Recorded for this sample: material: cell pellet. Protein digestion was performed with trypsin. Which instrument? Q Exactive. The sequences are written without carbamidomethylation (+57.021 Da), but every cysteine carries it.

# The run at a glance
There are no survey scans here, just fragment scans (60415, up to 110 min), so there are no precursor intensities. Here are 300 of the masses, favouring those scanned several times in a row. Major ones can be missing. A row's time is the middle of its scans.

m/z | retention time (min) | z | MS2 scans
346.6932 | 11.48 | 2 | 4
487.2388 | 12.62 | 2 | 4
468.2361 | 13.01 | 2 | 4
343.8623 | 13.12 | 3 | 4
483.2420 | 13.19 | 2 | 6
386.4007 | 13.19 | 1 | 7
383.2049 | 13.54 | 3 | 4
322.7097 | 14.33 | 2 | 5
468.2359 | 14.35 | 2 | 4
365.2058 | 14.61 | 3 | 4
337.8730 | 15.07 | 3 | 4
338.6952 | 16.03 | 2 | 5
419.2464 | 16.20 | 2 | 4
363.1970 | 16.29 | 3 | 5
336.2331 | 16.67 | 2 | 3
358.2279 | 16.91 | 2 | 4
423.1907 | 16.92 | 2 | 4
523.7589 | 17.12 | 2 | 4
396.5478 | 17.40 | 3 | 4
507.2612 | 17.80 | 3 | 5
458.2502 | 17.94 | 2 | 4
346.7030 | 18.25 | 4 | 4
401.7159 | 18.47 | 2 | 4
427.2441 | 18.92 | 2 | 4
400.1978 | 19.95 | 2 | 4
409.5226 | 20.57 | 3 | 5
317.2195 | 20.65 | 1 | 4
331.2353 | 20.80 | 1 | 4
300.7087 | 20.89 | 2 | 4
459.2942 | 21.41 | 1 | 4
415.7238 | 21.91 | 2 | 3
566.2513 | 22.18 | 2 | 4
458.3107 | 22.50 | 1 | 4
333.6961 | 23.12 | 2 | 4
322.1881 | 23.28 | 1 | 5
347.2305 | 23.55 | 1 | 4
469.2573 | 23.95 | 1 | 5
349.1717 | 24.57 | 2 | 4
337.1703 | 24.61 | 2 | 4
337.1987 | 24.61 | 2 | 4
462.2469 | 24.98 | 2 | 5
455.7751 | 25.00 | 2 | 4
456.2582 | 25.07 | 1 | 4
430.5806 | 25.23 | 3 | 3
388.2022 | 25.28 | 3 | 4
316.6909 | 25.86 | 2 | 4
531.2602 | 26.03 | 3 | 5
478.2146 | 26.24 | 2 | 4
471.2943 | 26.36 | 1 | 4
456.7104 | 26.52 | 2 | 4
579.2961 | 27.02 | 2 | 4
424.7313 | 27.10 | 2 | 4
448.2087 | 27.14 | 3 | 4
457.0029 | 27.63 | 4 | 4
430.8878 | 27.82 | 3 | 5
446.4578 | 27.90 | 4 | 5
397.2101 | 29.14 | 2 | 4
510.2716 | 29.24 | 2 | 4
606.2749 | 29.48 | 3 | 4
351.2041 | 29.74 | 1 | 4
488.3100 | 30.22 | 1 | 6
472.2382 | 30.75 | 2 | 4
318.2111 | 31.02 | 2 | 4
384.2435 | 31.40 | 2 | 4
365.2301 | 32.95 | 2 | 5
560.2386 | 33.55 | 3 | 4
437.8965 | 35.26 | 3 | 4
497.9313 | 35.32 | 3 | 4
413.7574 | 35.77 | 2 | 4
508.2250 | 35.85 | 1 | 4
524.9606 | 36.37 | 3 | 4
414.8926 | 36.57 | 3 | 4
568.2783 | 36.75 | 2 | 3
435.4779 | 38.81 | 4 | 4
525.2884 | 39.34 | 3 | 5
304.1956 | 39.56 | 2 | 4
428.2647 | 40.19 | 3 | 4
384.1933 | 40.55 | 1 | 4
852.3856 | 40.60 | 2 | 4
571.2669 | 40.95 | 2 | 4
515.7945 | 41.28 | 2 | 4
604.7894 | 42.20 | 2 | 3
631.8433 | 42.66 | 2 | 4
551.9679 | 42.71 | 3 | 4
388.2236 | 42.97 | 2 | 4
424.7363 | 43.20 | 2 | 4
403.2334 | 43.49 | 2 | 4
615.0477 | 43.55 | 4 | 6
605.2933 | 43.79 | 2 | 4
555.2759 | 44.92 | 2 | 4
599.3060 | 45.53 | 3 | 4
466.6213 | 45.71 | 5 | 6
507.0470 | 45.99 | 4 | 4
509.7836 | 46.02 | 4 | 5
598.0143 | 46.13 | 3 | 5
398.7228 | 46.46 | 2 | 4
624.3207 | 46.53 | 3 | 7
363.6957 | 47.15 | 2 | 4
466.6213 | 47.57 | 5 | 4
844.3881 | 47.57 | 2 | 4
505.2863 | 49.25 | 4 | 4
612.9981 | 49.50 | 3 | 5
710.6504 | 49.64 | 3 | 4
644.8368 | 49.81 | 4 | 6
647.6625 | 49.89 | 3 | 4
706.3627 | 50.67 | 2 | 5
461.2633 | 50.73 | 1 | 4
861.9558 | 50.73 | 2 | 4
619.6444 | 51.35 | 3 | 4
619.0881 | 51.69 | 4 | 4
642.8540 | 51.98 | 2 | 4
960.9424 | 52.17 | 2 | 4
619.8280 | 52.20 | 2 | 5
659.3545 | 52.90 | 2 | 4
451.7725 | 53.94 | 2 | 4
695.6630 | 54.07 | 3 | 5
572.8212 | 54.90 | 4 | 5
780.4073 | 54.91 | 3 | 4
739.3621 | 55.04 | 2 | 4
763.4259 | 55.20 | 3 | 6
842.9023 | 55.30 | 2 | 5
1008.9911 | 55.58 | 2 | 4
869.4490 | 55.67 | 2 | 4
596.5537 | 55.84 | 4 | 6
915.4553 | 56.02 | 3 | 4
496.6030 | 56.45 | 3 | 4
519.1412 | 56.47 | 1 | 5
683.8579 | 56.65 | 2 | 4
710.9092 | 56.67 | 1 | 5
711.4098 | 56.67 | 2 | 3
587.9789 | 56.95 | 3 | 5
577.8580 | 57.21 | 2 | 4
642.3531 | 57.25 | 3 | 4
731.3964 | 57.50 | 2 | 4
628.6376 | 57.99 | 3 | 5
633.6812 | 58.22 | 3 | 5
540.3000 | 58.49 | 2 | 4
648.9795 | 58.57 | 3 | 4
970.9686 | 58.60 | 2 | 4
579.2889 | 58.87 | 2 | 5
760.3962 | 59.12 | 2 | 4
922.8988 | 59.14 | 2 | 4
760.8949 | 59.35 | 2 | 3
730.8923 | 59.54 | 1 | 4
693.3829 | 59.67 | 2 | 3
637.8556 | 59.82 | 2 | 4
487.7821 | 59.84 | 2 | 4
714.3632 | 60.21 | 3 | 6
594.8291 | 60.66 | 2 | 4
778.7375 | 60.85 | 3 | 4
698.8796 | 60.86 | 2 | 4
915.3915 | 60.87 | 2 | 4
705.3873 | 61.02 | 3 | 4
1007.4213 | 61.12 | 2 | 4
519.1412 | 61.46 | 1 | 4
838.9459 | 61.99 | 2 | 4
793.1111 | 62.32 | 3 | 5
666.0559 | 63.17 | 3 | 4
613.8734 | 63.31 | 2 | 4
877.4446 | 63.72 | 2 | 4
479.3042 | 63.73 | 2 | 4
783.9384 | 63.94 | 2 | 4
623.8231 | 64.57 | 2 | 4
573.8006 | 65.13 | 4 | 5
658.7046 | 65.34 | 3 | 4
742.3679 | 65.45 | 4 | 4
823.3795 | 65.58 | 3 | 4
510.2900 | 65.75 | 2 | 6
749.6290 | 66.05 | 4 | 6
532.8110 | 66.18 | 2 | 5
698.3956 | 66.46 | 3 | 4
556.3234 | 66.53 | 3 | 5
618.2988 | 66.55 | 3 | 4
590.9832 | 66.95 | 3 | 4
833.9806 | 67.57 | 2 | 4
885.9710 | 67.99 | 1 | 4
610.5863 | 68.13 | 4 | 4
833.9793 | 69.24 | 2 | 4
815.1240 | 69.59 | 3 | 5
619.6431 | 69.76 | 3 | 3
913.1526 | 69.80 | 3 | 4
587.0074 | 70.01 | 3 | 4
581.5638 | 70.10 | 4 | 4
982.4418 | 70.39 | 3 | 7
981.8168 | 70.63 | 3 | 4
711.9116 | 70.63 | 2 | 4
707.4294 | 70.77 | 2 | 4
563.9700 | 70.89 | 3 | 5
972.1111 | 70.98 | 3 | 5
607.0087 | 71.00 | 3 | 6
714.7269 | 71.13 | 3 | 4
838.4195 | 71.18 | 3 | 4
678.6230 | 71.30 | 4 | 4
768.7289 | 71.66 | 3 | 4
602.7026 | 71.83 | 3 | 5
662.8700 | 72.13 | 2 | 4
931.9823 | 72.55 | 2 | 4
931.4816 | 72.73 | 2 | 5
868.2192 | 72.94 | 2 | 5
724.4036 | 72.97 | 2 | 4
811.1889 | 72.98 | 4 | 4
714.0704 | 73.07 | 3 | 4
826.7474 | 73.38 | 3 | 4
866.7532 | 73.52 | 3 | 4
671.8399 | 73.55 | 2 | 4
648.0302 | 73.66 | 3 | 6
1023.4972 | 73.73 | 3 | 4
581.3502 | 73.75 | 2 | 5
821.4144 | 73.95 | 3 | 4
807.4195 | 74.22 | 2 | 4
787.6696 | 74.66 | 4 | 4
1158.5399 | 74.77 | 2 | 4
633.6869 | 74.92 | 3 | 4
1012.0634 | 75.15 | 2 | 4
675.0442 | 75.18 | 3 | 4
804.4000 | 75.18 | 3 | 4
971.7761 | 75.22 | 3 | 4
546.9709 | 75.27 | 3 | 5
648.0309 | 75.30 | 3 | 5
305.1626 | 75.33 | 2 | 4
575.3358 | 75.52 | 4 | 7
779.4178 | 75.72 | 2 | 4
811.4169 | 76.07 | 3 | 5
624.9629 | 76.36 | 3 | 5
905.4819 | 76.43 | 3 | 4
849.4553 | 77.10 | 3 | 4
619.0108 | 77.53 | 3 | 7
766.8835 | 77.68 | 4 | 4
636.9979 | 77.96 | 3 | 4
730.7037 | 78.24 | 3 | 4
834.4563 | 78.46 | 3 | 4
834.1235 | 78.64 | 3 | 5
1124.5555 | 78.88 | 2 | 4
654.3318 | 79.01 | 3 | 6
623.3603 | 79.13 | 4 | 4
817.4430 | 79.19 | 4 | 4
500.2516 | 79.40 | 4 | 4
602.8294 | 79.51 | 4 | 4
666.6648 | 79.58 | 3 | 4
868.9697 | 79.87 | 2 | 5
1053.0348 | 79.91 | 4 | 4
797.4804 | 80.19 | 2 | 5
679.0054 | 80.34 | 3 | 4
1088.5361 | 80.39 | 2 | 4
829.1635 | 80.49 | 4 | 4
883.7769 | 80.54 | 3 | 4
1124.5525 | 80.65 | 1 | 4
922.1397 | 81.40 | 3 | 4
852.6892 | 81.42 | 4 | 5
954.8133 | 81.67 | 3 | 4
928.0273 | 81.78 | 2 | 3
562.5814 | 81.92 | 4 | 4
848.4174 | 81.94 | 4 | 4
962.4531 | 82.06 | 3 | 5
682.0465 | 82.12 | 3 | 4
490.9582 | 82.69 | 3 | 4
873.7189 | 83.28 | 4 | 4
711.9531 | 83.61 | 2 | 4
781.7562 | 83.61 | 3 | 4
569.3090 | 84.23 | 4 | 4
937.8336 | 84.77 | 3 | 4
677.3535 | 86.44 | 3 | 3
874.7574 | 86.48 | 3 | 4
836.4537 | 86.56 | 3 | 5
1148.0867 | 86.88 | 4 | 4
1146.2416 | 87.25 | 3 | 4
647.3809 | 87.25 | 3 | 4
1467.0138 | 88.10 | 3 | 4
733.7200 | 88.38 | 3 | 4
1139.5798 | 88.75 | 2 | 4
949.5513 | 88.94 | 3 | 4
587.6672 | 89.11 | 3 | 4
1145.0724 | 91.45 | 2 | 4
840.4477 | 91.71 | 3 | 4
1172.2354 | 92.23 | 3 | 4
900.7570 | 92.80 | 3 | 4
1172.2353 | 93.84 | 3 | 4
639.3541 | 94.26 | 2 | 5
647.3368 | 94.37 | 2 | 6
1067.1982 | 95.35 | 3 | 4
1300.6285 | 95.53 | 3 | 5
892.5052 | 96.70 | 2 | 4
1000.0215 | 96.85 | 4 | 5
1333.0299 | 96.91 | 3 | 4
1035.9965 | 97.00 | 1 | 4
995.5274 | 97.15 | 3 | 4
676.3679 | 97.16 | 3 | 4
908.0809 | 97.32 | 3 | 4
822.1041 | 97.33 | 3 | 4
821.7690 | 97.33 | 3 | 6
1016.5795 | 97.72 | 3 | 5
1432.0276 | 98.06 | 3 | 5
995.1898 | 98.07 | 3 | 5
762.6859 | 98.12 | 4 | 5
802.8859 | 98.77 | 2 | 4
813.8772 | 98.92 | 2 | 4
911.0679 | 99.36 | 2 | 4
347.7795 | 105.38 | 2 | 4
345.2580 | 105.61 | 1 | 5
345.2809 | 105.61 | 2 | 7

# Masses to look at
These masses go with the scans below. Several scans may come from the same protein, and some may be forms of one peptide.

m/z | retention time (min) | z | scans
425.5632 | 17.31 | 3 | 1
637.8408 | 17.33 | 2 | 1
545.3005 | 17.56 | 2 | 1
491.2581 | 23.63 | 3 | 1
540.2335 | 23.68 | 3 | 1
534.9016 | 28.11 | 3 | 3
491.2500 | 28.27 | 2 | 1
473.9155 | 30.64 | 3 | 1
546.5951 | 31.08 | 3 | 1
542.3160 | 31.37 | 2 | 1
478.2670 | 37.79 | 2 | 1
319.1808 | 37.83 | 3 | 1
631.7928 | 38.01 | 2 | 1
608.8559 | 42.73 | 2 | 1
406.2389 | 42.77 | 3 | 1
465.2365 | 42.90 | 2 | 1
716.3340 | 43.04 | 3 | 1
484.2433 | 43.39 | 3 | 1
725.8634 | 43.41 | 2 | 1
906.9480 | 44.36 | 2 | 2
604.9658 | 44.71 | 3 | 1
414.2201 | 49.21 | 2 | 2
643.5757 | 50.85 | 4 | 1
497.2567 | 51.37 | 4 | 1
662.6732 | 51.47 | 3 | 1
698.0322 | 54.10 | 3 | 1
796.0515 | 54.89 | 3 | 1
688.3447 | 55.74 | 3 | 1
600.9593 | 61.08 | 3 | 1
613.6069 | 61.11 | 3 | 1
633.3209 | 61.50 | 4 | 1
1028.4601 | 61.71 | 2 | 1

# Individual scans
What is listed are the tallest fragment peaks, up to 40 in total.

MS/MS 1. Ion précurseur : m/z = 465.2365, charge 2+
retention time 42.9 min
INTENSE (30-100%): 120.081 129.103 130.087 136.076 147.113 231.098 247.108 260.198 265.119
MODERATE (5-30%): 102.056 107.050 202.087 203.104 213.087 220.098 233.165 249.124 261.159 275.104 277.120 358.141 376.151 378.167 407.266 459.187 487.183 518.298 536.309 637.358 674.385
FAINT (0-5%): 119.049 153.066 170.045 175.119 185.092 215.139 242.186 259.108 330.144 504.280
Potential peptides: {"EYTEFLK": "secure"}
From: Lipoprotein (TPHV1_20210, A0A0B7GT70, Treponema phagedenis)
Identified fragments:
mz,ion
147.113,y1
260.198,y2
407.266,y3
536.309,y4
637.358,y5
129.103,y1-H2O
130.087,y1-NH3
242.186,y2-H2O
518.298,y4-H2O
275.104,b2-H2O
376.151,b3-H2O
102.056,a1
265.119,a2
203.104,int(TE-CO)
213.087,int(TE-H2O)
231.098,int(TE)
233.165,int(FL-CO)
249.124,int(EF-CO)
259.108,int(EF-H2O)
261.159,int(FL)
277.120,int(EF)
378.167,int(TEF)
120.081,imm F
136.076,imm Y

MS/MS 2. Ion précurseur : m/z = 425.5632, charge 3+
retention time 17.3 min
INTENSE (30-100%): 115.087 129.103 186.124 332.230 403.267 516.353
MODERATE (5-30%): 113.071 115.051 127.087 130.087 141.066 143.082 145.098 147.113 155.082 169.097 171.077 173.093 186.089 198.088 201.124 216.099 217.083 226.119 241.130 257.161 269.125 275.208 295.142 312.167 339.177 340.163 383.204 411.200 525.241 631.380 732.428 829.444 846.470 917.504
Potential peptides: {"GGTAAANTDLAGKK": "secure"}
From: Lipoprotein (TPHV1_20210, A0A0B7GT70, Treponema phagedenis)
Identified fragments:
mz,ion
147.113,y1
275.208,y2
332.230,y3
403.267,y4
516.353,y5
631.380,y6
732.428,y7
846.470,y8
917.504,y9
115.051,b2
216.099,b3
129.103,y1-H2O
130.087,y1-NH3
829.444,y8-NH3
198.088,b3-H2O
269.125,b4-H2O
340.163,b5-H2O
411.200,b6-H2O
525.241,b7-H2O
115.087,int(AA-CO)
143.082,int(AA)
145.098,int(TA-CO)
155.082,int(TA-H2O)
173.093,int(TA)
186.089,int(AN)
186.124,int(GK)
217.083,int(TD)
257.161,int(AGK)

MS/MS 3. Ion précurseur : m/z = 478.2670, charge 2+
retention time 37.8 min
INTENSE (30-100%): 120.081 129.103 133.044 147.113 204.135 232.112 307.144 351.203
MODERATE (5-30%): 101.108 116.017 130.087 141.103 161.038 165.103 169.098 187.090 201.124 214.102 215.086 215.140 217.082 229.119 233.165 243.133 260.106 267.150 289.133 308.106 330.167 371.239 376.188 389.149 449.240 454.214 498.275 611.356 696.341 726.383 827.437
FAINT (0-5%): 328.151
Potential peptides: {"KTDLFFGK": "secure"}
From: Lipoprotein (TPHV1_20210, A0A0B7GT70, Treponema phagedenis)
Identified fragments:
mz,ion
147.113,y1
204.135,y2
351.203,y3
498.275,y4
611.356,y5
726.383,y6
827.437,y7
129.103,y1-H2O
130.087,y1-NH3
328.151,b3-NH3
101.108,a1
330.167,int(TDL)
376.188,int(DLF)
120.081,imm F

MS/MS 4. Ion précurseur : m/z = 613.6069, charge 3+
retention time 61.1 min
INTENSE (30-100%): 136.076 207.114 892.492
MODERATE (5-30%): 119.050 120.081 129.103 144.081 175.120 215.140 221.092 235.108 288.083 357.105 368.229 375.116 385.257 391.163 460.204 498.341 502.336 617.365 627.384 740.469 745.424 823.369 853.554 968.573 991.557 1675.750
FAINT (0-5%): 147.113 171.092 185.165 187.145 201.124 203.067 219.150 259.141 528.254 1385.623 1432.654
Potential peptides: unknown

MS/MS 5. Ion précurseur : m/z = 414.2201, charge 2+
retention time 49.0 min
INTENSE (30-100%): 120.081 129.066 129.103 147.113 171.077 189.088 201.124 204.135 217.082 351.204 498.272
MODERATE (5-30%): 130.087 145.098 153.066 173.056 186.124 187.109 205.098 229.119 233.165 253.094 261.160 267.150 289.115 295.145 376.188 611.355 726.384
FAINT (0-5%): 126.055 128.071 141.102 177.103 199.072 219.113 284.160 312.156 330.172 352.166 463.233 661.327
Against scan 3, the neutral mass is about 128.09 Da lighter. The peaks in common include scan 3's y1, y2, y3, y4, y5 and y6.
Potential peptides: {"TDLFFGK": "secure"}
From: Lipoprotein (TPHV1_20210, A0A0B7GT70, Treponema phagedenis)
Identified fragments:
mz,ion
147.113,y1
204.135,y2
351.204,y3
498.272,y4
611.355,y5
726.384,y6
217.082,b2
129.103,y1-H2O
130.087,y1-NH3
186.124,y2-H2O
187.109,y2-NH3
199.072,b2-H2O
312.156,b3-H2O
189.088,a2
177.103,int(FG-CO)
201.124,int(DL-CO)
205.098,int(FG)
229.119,int(DL)
233.165,int(LF-CO)
261.160,int(LF)
267.150,int(FF-CO)
295.145,int(FF)
352.166,int(FFG)
376.188,int(DLF)
120.081,imm F

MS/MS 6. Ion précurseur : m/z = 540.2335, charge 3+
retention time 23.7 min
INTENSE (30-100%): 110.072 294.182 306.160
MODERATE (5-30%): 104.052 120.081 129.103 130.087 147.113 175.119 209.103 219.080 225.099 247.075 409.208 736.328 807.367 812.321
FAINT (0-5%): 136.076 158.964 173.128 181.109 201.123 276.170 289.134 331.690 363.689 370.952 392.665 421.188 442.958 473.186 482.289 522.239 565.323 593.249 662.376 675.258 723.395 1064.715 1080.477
Potential peptides: {"HSTM[+15.9949]MAHATVDDMR": "probable", "HSTMM[+15.9949]AHATVDDMR": "outside chance"}
Too few site-determining ions to place the modification firmly.
From: Lipoprotein (TPHV1_20210, A0A0B7GT70, Treponema phagedenis)
Identified fragments (best match):
mz,ion
175.119,y1
306.160,y2
421.188,y3
736.328,y6
807.367,y7
225.099,b2
473.186,b4
675.258,b6
812.321,b7
289.134,y2-NH3
173.128,int(TV-CO)
181.109,int(AH-CO)
201.123,int(TV)
209.103,int(AH)
219.080,int(DM-CO)
247.075,int(DM)
104.052,imm M
110.072,imm H

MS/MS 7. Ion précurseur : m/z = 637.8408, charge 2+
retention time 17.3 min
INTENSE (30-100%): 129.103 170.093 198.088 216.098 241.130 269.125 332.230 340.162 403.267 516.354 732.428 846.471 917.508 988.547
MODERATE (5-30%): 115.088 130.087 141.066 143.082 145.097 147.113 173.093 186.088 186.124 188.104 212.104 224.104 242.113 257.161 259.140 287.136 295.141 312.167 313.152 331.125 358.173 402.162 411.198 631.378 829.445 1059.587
The same neutral mass as scan 2, in a different charge state and at about the same time. The peaks in common include that scan's y1, y3, y4, y5, y6, y7, y8 and y9.
Potential peptides: {"GGTAAANTDLAGKK": "secure"}
From: Lipoprotein (TPHV1_20210, A0A0B7GT70, Treponema phagedenis)
Identified fragments:
mz,ion
147.113,y1
332.230,y3
403.267,y4
516.354,y5
631.378,y6
732.428,y7
846.471,y8
917.508,y9
988.547,y10
1059.587,y11
216.098,b3
287.136,b4
358.173,b5
129.103,y1-H2O
130.087,y1-NH3
829.445,y8-NH3
198.088,b3-H2O
269.125,b4-H2O
340.162,b5-H2O
411.198,b6-H2O
188.104,a3
259.140,a4
115.088,int(AA-CO)
143.082,int(AA)
145.097,int(TA-CO)
173.093,int(TA)
186.088,int(AN)
186.124,int(GK)
257.161,int(AGK)
331.125,int(NTD)
402.162,int(ANTD)

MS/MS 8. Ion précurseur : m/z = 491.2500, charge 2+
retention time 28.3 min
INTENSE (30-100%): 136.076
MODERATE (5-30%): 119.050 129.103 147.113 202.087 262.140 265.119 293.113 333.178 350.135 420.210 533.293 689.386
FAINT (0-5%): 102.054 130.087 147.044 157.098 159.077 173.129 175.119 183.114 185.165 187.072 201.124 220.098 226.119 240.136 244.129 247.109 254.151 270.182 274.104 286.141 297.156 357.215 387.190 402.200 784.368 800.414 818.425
Potential peptides: {"YEGVISADK": "secure"}
From: Lipoprotein (TPHV1_20210, A0A0B7GT70, Treponema phagedenis)
Identified fragments:
mz,ion
147.113,y1
262.140,y2
333.178,y3
420.210,y4
533.293,y5
689.386,y7
818.425,y8
293.113,b2
350.135,b3
129.103,y1-H2O
130.087,y1-NH3
244.129,y2-H2O
402.200,y4-H2O
800.414,y8-H2O
265.119,a2
157.098,int(GV)
159.077,int(SA)
173.129,int(IS-CO)
183.114,int(IS-H2O)
187.072,int(EG)
201.124,int(IS)
270.182,int(GVI)
274.104,int(SAD)
286.141,int(EGV)
357.215,int(GVIS)
387.190,int(ISAD)
102.054,imm E
136.076,imm Y

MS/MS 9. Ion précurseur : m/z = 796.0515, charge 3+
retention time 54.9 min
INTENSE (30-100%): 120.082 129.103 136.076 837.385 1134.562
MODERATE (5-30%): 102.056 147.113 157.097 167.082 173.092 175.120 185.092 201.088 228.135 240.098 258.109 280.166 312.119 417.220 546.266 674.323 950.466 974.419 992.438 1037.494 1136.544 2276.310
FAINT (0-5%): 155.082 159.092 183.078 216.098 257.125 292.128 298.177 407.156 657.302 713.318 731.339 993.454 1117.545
Potential peptides: {"EAEQKYGADFLPSLYQENQR": "secure"}
From: Lipoprotein (TPHV1_20210, A0A0B7GT70, Treponema phagedenis)
Identified fragments:
mz,ion
175.120,y1
417.220,y3
546.266,y4
674.323,y5
837.385,y6
950.466,y7
1037.494,y8
1134.562,y9
201.088,b2
992.438,b9
657.302,y5-NH3
1117.545,y9-NH3
183.078,b2-H2O
312.119,b3-H2O
731.339,b6-H2O
974.419,b9-H2O
102.056,a1
173.092,a2
157.097,int(PS-CO)
167.082,int(PS-H2O)
185.092,int(PS)
240.098,int(EQ-H2O)
258.109,int(EQ)
280.166,int(LPS-H2O)
292.128,int(YQ)
298.177,int(LPS)
407.156,int(YGAD)
120.082,imm F
136.076,imm Y

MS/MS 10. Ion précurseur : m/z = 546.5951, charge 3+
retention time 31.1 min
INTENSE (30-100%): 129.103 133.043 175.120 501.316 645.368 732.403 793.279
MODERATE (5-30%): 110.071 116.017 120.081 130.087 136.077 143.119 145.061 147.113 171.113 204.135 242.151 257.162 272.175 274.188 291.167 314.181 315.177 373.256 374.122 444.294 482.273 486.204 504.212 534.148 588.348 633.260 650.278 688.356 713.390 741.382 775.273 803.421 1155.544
Potential peptides: {"KMDEECISGSGAVVR": "secure"}
From: Methyl-accepting chemotaxis protein signaling domain protein (TPHV1_220005, A0A0B7GYZ0, Treponema phagedenis)
Identified fragments:
mz,ion
175.120,y1
274.188,y2
373.256,y3
444.294,y4
501.316,y5
588.348,y6
645.368,y7
732.403,y8
504.212,b4
633.260,b5
257.162,y2-NH3
314.181,y7-H2O++
486.204,b4-H2O
775.273,b6-H2O
143.119,int(AV-CO)
145.061,int(SG)
171.113,int(AV)
374.122,int(DEE)
534.148,int(DEEC)
133.043,imm C(cam)

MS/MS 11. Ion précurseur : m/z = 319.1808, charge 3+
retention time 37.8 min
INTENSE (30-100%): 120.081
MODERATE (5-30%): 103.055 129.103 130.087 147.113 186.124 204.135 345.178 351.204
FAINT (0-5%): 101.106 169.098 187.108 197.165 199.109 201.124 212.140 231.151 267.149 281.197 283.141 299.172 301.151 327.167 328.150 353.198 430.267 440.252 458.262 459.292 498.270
The same neutral mass as scan 3, at another charge and at about the same time. The peaks in common include scan 3's y1, y2, y3 and y4.
Potential peptides: {"KTDLFFGK": "secure"}
From: Lipoprotein (TPHV1_20210, A0A0B7GT70, Treponema phagedenis)
Identified fragments:
mz,ion
147.113,y1
204.135,y2
351.204,y3
498.270,y4
345.178,b3
458.262,b4
129.103,y1-H2O
130.087,y1-NH3
186.124,y2-H2O
187.108,y2-NH3
212.140,b2-H2O
327.167,b3-H2O
328.150,b3-NH3
440.252,b4-H2O
101.106,a1
430.267,a4
120.081,imm F

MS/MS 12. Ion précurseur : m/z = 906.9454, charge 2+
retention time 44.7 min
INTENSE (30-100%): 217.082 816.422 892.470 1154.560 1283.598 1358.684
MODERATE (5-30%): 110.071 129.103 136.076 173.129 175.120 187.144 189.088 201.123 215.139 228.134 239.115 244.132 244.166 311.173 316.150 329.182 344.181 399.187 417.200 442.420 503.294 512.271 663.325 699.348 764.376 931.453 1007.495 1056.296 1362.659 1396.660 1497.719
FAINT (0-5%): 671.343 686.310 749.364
Potential peptides: {"SEVTIEFDKTTNLCR": "secure"}
From: Lipoprotein (TPHV1_20210, A0A0B7GT70, Treponema phagedenis)
Identified fragments:
mz,ion
175.120,y1
663.325,y5
764.376,y6
892.470,y7
1007.495,y8
1154.560,y9
1283.598,y10
1497.719,y12
749.364,y12++
217.082,b2
316.150,b3
417.200,b4
399.187,b4-H2O
512.271,b5-H2O
189.088,a2
173.129,int(VT-CO)
187.144,int(TI-CO)
201.123,int(VT)
215.139,int(TI)
228.134,int(NL)
311.173,int(TNL-H2O)
329.182,int(TNL)
344.181,int(TIE)

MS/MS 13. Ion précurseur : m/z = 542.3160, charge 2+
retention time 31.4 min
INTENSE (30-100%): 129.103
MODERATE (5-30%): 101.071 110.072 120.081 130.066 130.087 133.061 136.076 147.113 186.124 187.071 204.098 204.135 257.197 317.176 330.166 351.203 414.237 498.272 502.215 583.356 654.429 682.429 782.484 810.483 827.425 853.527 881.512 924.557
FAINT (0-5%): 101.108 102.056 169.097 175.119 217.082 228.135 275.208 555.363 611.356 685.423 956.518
Compared with scan 11, the neutral mass is about 128.10 Da heavier. Recurring here: scan 11's y1, y2, y3 and y4.
Potential peptides: {"KKTDLFFGK": "secure"}
From: Lipoprotein (TPHV1_20210, A0A0B7GT70, Treponema phagedenis)
Identified fragments:
mz,ion
147.113,y1
204.135,y2
351.203,y3
498.272,y4
611.356,y5
827.425,y7
257.197,b2
129.103,y1-H2O
130.087,y1-NH3
186.124,y2-H2O
228.135,b4-H2O++
101.108,a1
330.166,int(TDL)
120.081,imm F

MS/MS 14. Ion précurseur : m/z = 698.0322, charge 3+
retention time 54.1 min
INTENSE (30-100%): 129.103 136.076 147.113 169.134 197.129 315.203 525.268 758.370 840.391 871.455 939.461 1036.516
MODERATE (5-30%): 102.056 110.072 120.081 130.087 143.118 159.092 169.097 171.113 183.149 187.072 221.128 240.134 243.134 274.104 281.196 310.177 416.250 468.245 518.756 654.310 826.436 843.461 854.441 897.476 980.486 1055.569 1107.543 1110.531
Potential peptides: unidentified
Several fragments fit a peptide of similar m/z: KEQVSGELLAPVWEGGTYK (3+, m/z 697.70): y1 147.113, y2 310.177, y4 468.245, y5 525.268, y6 654.310, b7 758.370, y7 840.391, b8 871.455, y8 939.461, y9 1036.516, b10 1055.569, y10 1107.543

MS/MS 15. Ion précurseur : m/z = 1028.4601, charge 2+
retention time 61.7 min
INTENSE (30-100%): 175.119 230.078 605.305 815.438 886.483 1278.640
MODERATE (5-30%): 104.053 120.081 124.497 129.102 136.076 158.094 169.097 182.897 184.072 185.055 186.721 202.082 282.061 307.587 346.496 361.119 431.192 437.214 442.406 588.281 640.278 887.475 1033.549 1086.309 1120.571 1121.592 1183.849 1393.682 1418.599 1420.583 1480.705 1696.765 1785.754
Potential peptides: {"NDMGSASDGTSFAPLPAFDR": "secure"}
From: a variant or close relative of Methyl-accepting chemotaxis protein signaling domain protein (TPHV1_220005, A0A0B7GYZ0, Treponema phagedenis)
Identified fragments:
mz,ion
175.119,y1
437.214,y3
605.305,y5
815.438,y7
886.483,y8
1033.549,y9
1120.571,y10
1278.640,y12
1393.682,y13
1480.705,y14
230.078,b2
361.119,b3
158.094,y1-NH3
588.281,y5-NH3
202.082,a2
169.097,int(AP)
431.192,int(PAFD)
104.053,imm M
120.081,imm F

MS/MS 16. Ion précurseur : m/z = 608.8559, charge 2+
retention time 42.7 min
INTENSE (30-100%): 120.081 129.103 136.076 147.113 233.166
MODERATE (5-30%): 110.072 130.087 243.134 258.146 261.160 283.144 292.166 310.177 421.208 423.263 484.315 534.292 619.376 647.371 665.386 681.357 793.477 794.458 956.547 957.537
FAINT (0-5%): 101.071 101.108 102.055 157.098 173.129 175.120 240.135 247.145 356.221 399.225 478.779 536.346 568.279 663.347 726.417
Potential peptides: {"IFYKEIIYK": "secure"}
From: Lipoprotein (TPHV1_20210, A0A0B7GT70, Treponema phagedenis)
Identified fragments:
mz,ion
147.113,y1
310.177,y2
423.263,y3
536.346,y4
665.386,y5
793.477,y6
956.547,y7
478.779,y7++
261.160,b2
681.357,b5
794.458,b6
129.103,y1-H2O
130.087,y1-NH3
292.166,y2-H2O
647.371,y5-H2O
663.347,b5-H2O
233.166,a2
240.135,int(KE-H2O)
243.134,int(EI)
258.146,int(KE)
356.221,int(EII)
421.208,int(YKE)
484.315,int(KEII)
534.292,int(YKEI)
568.279,int(FYKE)
101.108,imm K
102.055,imm E
120.081,imm F
136.076,imm Y

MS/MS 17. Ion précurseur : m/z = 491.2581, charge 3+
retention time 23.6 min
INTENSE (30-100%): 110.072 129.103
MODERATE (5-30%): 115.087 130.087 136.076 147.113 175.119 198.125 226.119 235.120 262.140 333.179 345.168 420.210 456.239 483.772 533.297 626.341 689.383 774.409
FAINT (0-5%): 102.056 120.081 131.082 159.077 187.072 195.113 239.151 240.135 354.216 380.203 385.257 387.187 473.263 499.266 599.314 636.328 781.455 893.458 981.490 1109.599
Relative to scan 8, the neutral mass is about 490.27 Da heavier. Shared peaks include that scan's y1, y2, y3, y4, y5 and y7.
Potential peptides: {"HPQKYEGVISADK": "secure"}
From: Lipoprotein (TPHV1_20210, A0A0B7GT70, Treponema phagedenis)
Identified fragments:
mz,ion
147.113,y1
262.140,y2
333.179,y3
420.210,y4
533.297,y5
689.383,y7
981.490,y9
1109.599,y10
235.120,b2
129.103,y1-H2O
130.087,y1-NH3
345.168,b3-H2O
473.263,b4-H2O
636.328,b5-H2O
131.082,int(SA-CO)
159.077,int(SA)
187.072,int(EG)
198.125,int(PQ-CO)
226.119,int(PQ)
354.216,int(PQK)
387.187,int(ISAD)
102.056,imm E
110.072,imm H
136.076,imm Y

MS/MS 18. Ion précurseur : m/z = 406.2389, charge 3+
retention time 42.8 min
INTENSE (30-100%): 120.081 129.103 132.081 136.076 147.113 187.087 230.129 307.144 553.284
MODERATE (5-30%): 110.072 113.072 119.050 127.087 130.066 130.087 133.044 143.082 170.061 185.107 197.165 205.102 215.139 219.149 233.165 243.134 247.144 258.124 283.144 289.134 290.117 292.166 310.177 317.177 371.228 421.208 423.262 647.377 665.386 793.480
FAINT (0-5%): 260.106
The same neutral mass as scan 16, in a different charge state and at about the same time. Recurring here: scan 16's y1, y2, y3, y5 and y6.
Potential peptides: {"IFYKEIIYK": "secure"}
From: Lipoprotein (TPHV1_20210, A0A0B7GT70, Treponema phagedenis)
Identified fragments:
mz,ion
147.113,y1
310.177,y2
423.262,y3
665.386,y5
793.480,y6
129.103,y1-H2O
130.087,y1-NH3
292.166,y2-H2O
647.377,y5-H2O
233.165,a2
371.228,int(KEI)
421.208,int(YKE)
120.081,imm F
136.076,imm Y

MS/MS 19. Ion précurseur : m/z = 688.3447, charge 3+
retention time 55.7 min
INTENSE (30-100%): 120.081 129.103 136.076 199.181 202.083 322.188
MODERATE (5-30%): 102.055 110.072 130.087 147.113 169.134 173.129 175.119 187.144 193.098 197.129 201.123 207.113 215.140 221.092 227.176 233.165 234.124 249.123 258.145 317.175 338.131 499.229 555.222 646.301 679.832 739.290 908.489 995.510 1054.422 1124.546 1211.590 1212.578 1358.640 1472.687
Potential peptides: {"LISNYNFSESTLRDFEK": "secure"}
From: Methyl-accepting chemotaxis protein signaling domain protein (TPHV1_220005, A0A0B7GYZ0, Treponema phagedenis)
Identified fragments:
mz,ion
147.113,y1
908.489,y7
995.510,y8
1124.546,y9
1211.590,y10
1358.640,y11
679.832,y11++
1472.687,y12
227.176,b2
129.103,y1-H2O
130.087,y1-NH3
258.145,y2-H2O
199.181,a2
173.129,int(IS-CO)
187.144,int(TL-CO)
197.129,int(TL-H2O)
201.123,int(IS)
202.083,int(SN)
215.140,int(TL)
102.055,imm E
120.081,imm F
136.076,imm Y

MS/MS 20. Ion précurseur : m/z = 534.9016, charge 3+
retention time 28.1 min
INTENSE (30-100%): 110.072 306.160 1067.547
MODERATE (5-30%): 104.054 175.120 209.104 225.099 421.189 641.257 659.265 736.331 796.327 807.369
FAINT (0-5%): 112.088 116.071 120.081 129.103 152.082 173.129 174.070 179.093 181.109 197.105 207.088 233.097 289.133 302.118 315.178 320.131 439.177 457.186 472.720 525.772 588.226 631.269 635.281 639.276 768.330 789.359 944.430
Relative to scan 6, the neutral mass is about 16.00 Da lighter. Recurring here: that scan's b2, y1, y2, y3, y6 and y7. Shifted by that mass: that scan's b4 to 457.186, b6 to 659.265, b7 to 796.327.
Potential peptides: {"HSTMMAHATVDDMR": "secure"}
From: Lipoprotein (TPHV1_20210, A0A0B7GT70, Treponema phagedenis)
Identified fragments:
mz,ion
175.120,y1
306.160,y2
421.189,y3
635.281,y5
736.331,y6
807.369,y7
944.430,y8
472.720,y8++
639.276,y11++
225.099,b2
457.186,b4
588.226,b5
659.265,b6
796.327,b7
289.133,y2-NH3
789.359,y7-H2O
207.088,b2-H2O
439.177,b4-H2O
641.257,b6-H2O
197.105,a2
631.269,a6
768.330,a7
181.109,int(AH-CO)
209.104,int(AH)
233.097,int(TM)
302.118,int(STM-H2O)
320.131,int(STM)
104.054,imm M
110.072,imm H
112.088,imm R-NH3

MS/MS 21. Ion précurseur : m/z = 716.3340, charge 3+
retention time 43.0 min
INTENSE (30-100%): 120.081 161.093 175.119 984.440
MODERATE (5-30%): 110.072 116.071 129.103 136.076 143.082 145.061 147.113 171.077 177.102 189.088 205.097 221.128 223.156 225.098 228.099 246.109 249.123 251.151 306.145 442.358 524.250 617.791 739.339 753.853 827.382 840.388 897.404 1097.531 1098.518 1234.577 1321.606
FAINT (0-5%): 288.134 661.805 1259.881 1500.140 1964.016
Potential peptides: {"TSGFTFGQSHLSGTGSAYADR": "secure"}
From: Methyl-accepting chemotaxis protein signaling domain protein (TPHV1_220005, A0A0B7GYZ0, Treponema phagedenis)
Identified fragments:
mz,ion
175.119,y1
524.250,y4
739.339,y7
840.388,y8
897.404,y9
984.440,y10
1097.531,y11
1234.577,y12
617.791,y12++
1321.606,y13
753.853,y15++
827.382,y16++
189.088,b2
246.109,b3
171.077,b2-H2O
228.099,b3-H2O
161.093,a2
145.061,int(SG)
177.102,int(GF-CO)
205.097,int(GF)
221.128,int(FT-CO)
223.156,int(HL-CO)
225.098,int(SH)
249.123,int(FT)
251.151,int(HL)
288.134,int(GFT-H2O)
306.145,int(GFT)
110.072,imm H
120.081,imm F
136.076,imm Y

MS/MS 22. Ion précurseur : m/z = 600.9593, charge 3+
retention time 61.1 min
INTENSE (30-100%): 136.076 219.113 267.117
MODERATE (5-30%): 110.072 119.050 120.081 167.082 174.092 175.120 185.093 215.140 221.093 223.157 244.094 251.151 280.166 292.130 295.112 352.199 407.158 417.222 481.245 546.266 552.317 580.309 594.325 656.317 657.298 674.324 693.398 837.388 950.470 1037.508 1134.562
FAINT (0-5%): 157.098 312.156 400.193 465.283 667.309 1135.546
Compared with scan 9, this peptide measures about 585.28 Da lighter. Recurring here: scan 9's y1, y3, y4, y5, y6, y7, y8 and y9. Moved by the same mass: that scan's b9 to 407.158 (b4 here).
Potential peptides: {"YGADFLPSLYQENQR": "secure"}
From: Lipoprotein (TPHV1_20210, A0A0B7GT70, Treponema phagedenis)
Identified fragments:
mz,ion
175.120,y1
417.222,y3
546.266,y4
674.324,y5
837.388,y6
950.470,y7
1037.508,y8
1134.562,y9
221.093,b2
292.130,b3
407.158,b4
667.309,b6
400.193,y3-NH3
656.317,y5-H2O
657.298,y5-NH3
157.098,int(PS-CO)
167.082,int(PS-H2O)
185.093,int(PS)
244.094,int(EN)
120.081,imm F
136.076,imm Y

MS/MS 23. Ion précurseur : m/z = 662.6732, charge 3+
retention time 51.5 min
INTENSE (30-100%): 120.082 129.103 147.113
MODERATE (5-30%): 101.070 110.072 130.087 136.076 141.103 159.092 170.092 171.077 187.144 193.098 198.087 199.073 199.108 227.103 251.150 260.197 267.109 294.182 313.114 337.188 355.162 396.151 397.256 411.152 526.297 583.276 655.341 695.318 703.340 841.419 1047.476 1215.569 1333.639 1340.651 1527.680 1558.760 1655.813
Potential peptides: {"GYKPEQLDTLWEEHLK": "probable"}
From: Lipoprotein (TPHV1_20210, A0A0B7GT70, Treponema phagedenis)
Identified fragments:
mz,ion
147.113,y1
260.197,y2
397.256,y3
526.297,y4
655.341,y5
841.419,y6
703.340,b6
129.103,y1-H2O
130.087,y1-NH3
193.098,a2
355.162,int(PEQ)
396.151,int(EEH)
583.276,int(PEQLD)
101.070,imm Q
110.072,imm H
136.076,imm Y
159.092,imm W

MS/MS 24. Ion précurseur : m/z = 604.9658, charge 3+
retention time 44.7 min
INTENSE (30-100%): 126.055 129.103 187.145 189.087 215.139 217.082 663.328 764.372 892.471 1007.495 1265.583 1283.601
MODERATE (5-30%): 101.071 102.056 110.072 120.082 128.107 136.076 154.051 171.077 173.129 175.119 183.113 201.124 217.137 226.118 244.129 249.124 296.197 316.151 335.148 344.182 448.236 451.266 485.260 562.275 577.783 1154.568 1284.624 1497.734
Same neutral mass as scan 12, in a different charge state and at about the same time. Recurring here: that scan's y1, y5, y6, y7, y8, y9, y10 and y12.
Potential peptides: {"SEVTIEFDKTTNLCR": "secure"}
From: Lipoprotein (TPHV1_20210, A0A0B7GT70, Treponema phagedenis)
Identified fragments:
mz,ion
175.119,y1
335.148,y2
448.236,y3
562.275,y4
663.328,y5
764.372,y6
892.471,y7
1007.495,y8
1154.568,y9
577.783,y9++
1283.601,y10
1497.734,y12
217.082,b2
316.151,b3
1265.583,y10-H2O
189.087,a2
173.129,int(VT-CO)
183.113,int(VT-H2O)
187.145,int(TI-CO)
201.124,int(VT)
215.139,int(TI)
244.129,int(DK)
344.182,int(TIE)
102.056,imm E
120.082,imm F

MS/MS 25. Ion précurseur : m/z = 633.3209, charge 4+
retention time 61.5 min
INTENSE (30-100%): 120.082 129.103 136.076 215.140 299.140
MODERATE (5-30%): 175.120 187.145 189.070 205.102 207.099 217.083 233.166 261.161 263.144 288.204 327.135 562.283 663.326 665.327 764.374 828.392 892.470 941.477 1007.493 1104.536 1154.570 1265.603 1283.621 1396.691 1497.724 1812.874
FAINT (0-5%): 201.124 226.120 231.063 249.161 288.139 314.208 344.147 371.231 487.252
Relative to scan 12, this peptide measures about 717.38 Da heavier. Recurring here: that scan's y1, y5, y6, y7, y8, y9, y10 and y12.
Potential peptides: {"FLDDVKSEVTIEFDKTTNLCR": "secure"}
From: Lipoprotein (TPHV1_20210, A0A0B7GT70, Treponema phagedenis)
Identified fragments:
mz,ion
175.120,y1
562.283,y4
663.326,y5
764.374,y6
892.470,y7
1007.493,y8
1154.570,y9
1283.621,y10
1396.691,y11
1497.724,y12
1812.874,y15
261.161,b2
1265.603,y10-H2O
233.166,a2
187.145,int(TI-CO)
201.124,int(VT)
215.140,int(TI)
217.083,int(SE)
231.063,int(DD)
314.208,int(VTI)
344.147,int(LDD)
120.082,imm F
Apparently also in the isolation window: YYIYFDDLR (2+, m/z 634.31): y2 288.204, b2 327.135, y5 665.327, y6 828.392, y7 941.477, y8 1104.536

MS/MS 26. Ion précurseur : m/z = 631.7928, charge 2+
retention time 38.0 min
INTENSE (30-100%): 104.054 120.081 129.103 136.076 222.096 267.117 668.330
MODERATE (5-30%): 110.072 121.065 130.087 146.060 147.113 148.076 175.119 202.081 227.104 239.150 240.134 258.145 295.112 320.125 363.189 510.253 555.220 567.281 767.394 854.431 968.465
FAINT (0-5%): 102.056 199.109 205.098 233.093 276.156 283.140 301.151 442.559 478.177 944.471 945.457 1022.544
Potential peptides: {"MYNSVTGFSEK": "secure"}
From: Methyl-accepting chemotaxis protein signaling domain protein (TPHV1_220005, A0A0B7GYZ0, Treponema phagedenis)
Identified fragments:
mz,ion
147.113,y1
276.156,y2
363.189,y3
510.253,y4
567.281,y5
668.330,y6
767.394,y7
854.431,y8
968.465,y9
295.112,b2
129.103,y1-H2O
130.087,y1-NH3
258.145,y2-H2O
478.177,b4-H2O
267.117,a2
202.081,int(NS)
205.098,int(GF)
283.140,int(NSV-H2O)
301.151,int(NSV)
102.056,imm E
104.054,imm M
120.081,imm F
136.076,imm Y

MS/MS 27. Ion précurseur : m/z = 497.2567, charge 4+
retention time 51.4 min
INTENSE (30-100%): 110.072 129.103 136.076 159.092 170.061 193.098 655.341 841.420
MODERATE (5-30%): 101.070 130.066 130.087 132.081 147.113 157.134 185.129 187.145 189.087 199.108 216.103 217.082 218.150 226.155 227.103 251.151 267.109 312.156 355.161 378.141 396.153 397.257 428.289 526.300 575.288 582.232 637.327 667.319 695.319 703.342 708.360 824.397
The same neutral mass as scan 23, in a different charge state and at about the same time. Shared peaks include scan 23's b6, y1, y3, y4, y5 and y6.
Potential peptides: {"GYKPEQLDTLWEEHLK": "probable"}
From: Lipoprotein (TPHV1_20210, A0A0B7GT70, Treponema phagedenis)
Identified fragments:
mz,ion
147.113,y1
397.257,y3
526.300,y4
655.341,y5
841.420,y6
575.288,b5
703.342,b6
129.103,y1-H2O
130.087,y1-NH3
637.327,y5-H2O
824.397,y6-NH3
193.098,a2
189.087,int(DT-CO)
199.108,int(PE-CO)
217.082,int(DT)
226.155,int(KP)
227.103,int(PE)
251.151,int(HL)
267.109,int(EH)
355.161,int(PEQ)
378.141,int(EEH-H2O)
396.153,int(EEH)
582.232,int(WEEH)
101.070,imm Q
110.072,imm H
136.076,imm Y
159.092,imm W

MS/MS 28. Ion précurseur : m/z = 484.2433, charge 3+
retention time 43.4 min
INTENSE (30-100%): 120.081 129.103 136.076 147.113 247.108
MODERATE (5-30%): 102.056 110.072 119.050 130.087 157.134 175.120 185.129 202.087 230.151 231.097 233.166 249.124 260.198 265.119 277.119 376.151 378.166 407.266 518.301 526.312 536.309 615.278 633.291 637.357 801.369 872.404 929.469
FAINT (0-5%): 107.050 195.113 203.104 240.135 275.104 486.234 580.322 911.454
Compared with scan 1, this peptide measures about 521.25 Da heavier. The peaks in common include scan 1's y1, y2, y3, y4 and y5.
Potential peptides: {"EYTKEYTEFLK": "secure"}
From: Lipoprotein (TPHV1_20210, A0A0B7GT70, Treponema phagedenis)
Identified fragments:
mz,ion
147.113,y1
260.198,y2
407.266,y3
536.309,y4
637.357,y5
929.469,y7
129.103,y1-H2O
130.087,y1-NH3
518.301,y4-H2O
911.454,y7-H2O
275.104,b2-H2O
376.151,b3-H2O
633.291,b5-H2O
102.056,a1
265.119,a2
203.104,int(TE-CO)
230.151,int(TK)
231.097,int(TE)
249.124,int(EF-CO)
277.119,int(EF)
378.166,int(TEF)
120.081,imm F
136.076,imm Y

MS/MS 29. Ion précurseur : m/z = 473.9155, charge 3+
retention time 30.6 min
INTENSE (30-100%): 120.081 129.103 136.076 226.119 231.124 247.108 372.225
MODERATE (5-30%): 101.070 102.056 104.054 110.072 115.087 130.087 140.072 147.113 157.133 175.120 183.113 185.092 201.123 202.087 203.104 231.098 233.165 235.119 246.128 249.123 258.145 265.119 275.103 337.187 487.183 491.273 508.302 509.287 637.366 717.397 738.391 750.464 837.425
Potential peptides: {"EYTEFLKHPQK": "secure"}
From: Lipoprotein (TPHV1_20210, A0A0B7GT70, Treponema phagedenis)
Identified fragments:
mz,ion
147.113,y1
372.225,y3
509.287,y4
750.464,y6
129.103,y1-H2O
130.087,y1-NH3
258.145,y2-NH3
491.273,y4-H2O
275.103,b2-H2O
102.056,a1
265.119,a2
203.104,int(TE-CO)
226.119,int(PQ)
231.098,int(TE)
235.119,int(HP)
101.070,imm Q
110.072,imm H
120.081,imm F
136.076,imm Y

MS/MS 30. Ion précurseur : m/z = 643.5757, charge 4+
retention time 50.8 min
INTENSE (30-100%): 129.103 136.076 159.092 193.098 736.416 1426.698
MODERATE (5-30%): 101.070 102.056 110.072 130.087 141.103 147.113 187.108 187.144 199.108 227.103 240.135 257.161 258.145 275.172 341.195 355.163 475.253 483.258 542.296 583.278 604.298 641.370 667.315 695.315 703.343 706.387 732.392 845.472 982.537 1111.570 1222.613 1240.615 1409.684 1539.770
Against scan 23, the neutral mass is about 585.28 Da heavier. Shared peaks include scan 23's b6 and y1. Moved by the same mass: that scan's y2 to 845.472 (y7 here), y3 to 982.537 (y8 here), y4 to 1111.570 (y9 here), y5 to 1240.615 (y10 here), y6 to 1426.698 (y11 here).
Potential peptides: {"GYKPEQLDTLWEEHLKEAEQK": "secure"}
From: Lipoprotein (TPHV1_20210, A0A0B7GT70, Treponema phagedenis)
Identified fragments:
mz,ion
147.113,y1
275.172,y2
475.253,y4
604.298,y5
732.392,y6
845.472,y7
982.537,y8
1111.570,y9
1240.615,y10
1426.698,y11
1539.770,y12
703.343,b6
129.103,y1-H2O
130.087,y1-NH3
257.161,y2-H2O
258.145,y2-NH3
483.258,y8-NH3++
1222.613,y10-H2O
1409.684,y11-NH3
193.098,a2
199.108,int(PE-CO)
227.103,int(PE)
355.163,int(PEQ)
583.278,int(PEQLD)
101.070,imm Q
102.056,imm E
110.072,imm H
136.076,imm Y
159.092,imm W

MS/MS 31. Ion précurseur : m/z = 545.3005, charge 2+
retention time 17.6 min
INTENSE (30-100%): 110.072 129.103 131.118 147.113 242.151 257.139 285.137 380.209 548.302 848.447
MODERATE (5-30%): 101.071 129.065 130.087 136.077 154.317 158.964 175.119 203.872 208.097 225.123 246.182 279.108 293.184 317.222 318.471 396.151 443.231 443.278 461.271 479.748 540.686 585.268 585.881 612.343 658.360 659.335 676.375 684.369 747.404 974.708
Potential peptides: {"LQTAQSGSAVK": "secure"}
From: Methyl-accepting chemotaxis protein signaling domain protein (TPHV1_220005, A0A0B7GYZ0, Treponema phagedenis)
Identified fragments:
mz,ion
147.113,y1
246.182,y2
317.222,y3
461.271,y5
548.302,y6
676.375,y7
747.404,y8
848.447,y9
242.151,b2
129.103,y1-H2O
130.087,y1-NH3
658.360,y7-H2O
659.335,y7-NH3
479.748,y10-H2O++
225.123,b2-NH3
101.071,imm Q

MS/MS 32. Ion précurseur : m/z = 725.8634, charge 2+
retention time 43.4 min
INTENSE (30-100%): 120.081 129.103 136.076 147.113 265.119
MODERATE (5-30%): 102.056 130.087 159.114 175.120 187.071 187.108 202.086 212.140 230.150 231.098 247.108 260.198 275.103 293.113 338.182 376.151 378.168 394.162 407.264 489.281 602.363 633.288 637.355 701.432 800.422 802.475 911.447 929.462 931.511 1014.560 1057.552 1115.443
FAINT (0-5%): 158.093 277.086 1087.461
The same neutral mass as scan 28, in a different charge state and at about the same time. Recurring here: that scan's y1, y2, y3, y5 and y7.
Potential peptides: {"EYTKEYTEFLK": "secure"}
From: Lipoprotein (TPHV1_20210, A0A0B7GT70, Treponema phagedenis)
Identified fragments:
mz,ion
147.113,y1
260.198,y2
407.264,y3
637.355,y5
800.422,y6
929.462,y7
1057.552,y8
293.113,b2
394.162,b3
129.103,y1-H2O
130.087,y1-NH3
911.447,y7-H2O
275.103,b2-H2O
376.151,b3-H2O
633.288,b5-H2O
102.056,a1
265.119,a2
212.140,int(TK-H2O)
230.150,int(TK)
231.098,int(TE)
378.168,int(TEF)
120.081,imm F
136.076,imm Y

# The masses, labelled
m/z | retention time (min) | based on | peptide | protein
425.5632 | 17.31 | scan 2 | GGTAAANTDLAGKK | Lipoprotein (A0A0B7GT70)
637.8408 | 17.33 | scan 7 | GGTAAANTDLAGKK | Lipoprotein (A0A0B7GT70)
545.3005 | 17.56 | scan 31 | LQTAQSGSAVK | Methyl-accepting chemotaxis protein signaling domain protein (A0A0B7GYZ0)
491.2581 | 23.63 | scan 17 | HPQKYEGVISADK | Lipoprotein (A0A0B7GT70)
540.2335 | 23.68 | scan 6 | HSTM[+15.9949]MAHATVDDMR (site uncertain) | Lipoprotein (A0A0B7GT70)
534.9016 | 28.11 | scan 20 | HSTMMAHATVDDMR | Lipoprotein (A0A0B7GT70)
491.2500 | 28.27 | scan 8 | YEGVISADK | Lipoprotein (A0A0B7GT70)
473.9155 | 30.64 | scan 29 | EYTEFLKHPQK | Lipoprotein (A0A0B7GT70)
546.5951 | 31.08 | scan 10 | KMDEECISGSGAVVR | Methyl-accepting chemotaxis protein signaling domain protein (A0A0B7GYZ0)
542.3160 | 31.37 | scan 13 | KKTDLFFGK | Lipoprotein (A0A0B7GT70)
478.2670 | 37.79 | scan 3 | KTDLFFGK | Lipoprotein (A0A0B7GT70)
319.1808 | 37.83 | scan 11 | KTDLFFGK | Lipoprotein (A0A0B7GT70)
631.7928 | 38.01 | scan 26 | MYNSVTGFSEK | Methyl-accepting chemotaxis protein signaling domain protein (A0A0B7GYZ0)
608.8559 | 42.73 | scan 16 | IFYKEIIYK | Lipoprotein (A0A0B7GT70)
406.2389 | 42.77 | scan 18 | IFYKEIIYK | Lipoprotein (A0A0B7GT70)
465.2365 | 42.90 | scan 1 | EYTEFLK | Lipoprotein (A0A0B7GT70)
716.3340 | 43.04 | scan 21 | TSGFTFGQSHLSGTGSAYADR | Methyl-accepting chemotaxis protein signaling domain protein (A0A0B7GYZ0)
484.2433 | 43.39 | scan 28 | EYTKEYTEFLK | Lipoprotein (A0A0B7GT70)
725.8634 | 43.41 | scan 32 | EYTKEYTEFLK | Lipoprotein (A0A0B7GT70)
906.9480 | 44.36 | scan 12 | SEVTIEFDKTTNLCR | Lipoprotein (A0A0B7GT70)
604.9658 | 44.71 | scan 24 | SEVTIEFDKTTNLCR | Lipoprotein (A0A0B7GT70)
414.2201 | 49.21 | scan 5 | TDLFFGK | Lipoprotein (A0A0B7GT70)
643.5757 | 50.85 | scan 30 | GYKPEQLDTLWEEHLKEAEQK | Lipoprotein (A0A0B7GT70)
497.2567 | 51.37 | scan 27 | GYKPEQLDTLWEEHLK | Lipoprotein (A0A0B7GT70)
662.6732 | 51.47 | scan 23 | GYKPEQLDTLWEEHLK | Lipoprotein (A0A0B7GT70)
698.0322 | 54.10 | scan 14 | unassigned | -
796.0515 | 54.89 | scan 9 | EAEQKYGADFLPSLYQENQR | Lipoprotein (A0A0B7GT70)
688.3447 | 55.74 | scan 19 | LISNYNFSESTLRDFEK | Methyl-accepting chemotaxis protein signaling domain protein (A0A0B7GYZ0)
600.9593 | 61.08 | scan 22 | YGADFLPSLYQENQR | Lipoprotein (A0A0B7GT70)
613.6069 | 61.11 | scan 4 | unassigned | -
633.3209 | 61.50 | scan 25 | FLDDVKSEVTIEFDKTTNLCR | Lipoprotein (A0A0B7GT70)
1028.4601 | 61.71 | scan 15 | NDMGSASDGTSFAPLPAFDR | a variant or close relative of Methyl-accepting chemotaxis protein signaling domain protein (A0A0B7GYZ0)

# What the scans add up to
- Scans 1, 2, 3, 5, 6, 7, 8, 9, 11, 12, 13, 16, 17, 18, 20, 22, 23, 24, 25, 27, 28, 29, 30 and 32: 17 peptides of Lipoprotein (TPHV1_20210, A0A0B7GT70, Treponema phagedenis). These scans cover residues 51-94, 127-149 and 155-214 of its 242 residues.
- Scans 10, 15, 19, 21, 26 and 31: 6 peptides of Methyl-accepting chemotaxis protein signaling domain protein (TPHV1_220005, A0A0B7GYZ0, Treponema phagedenis) or of its close relatives.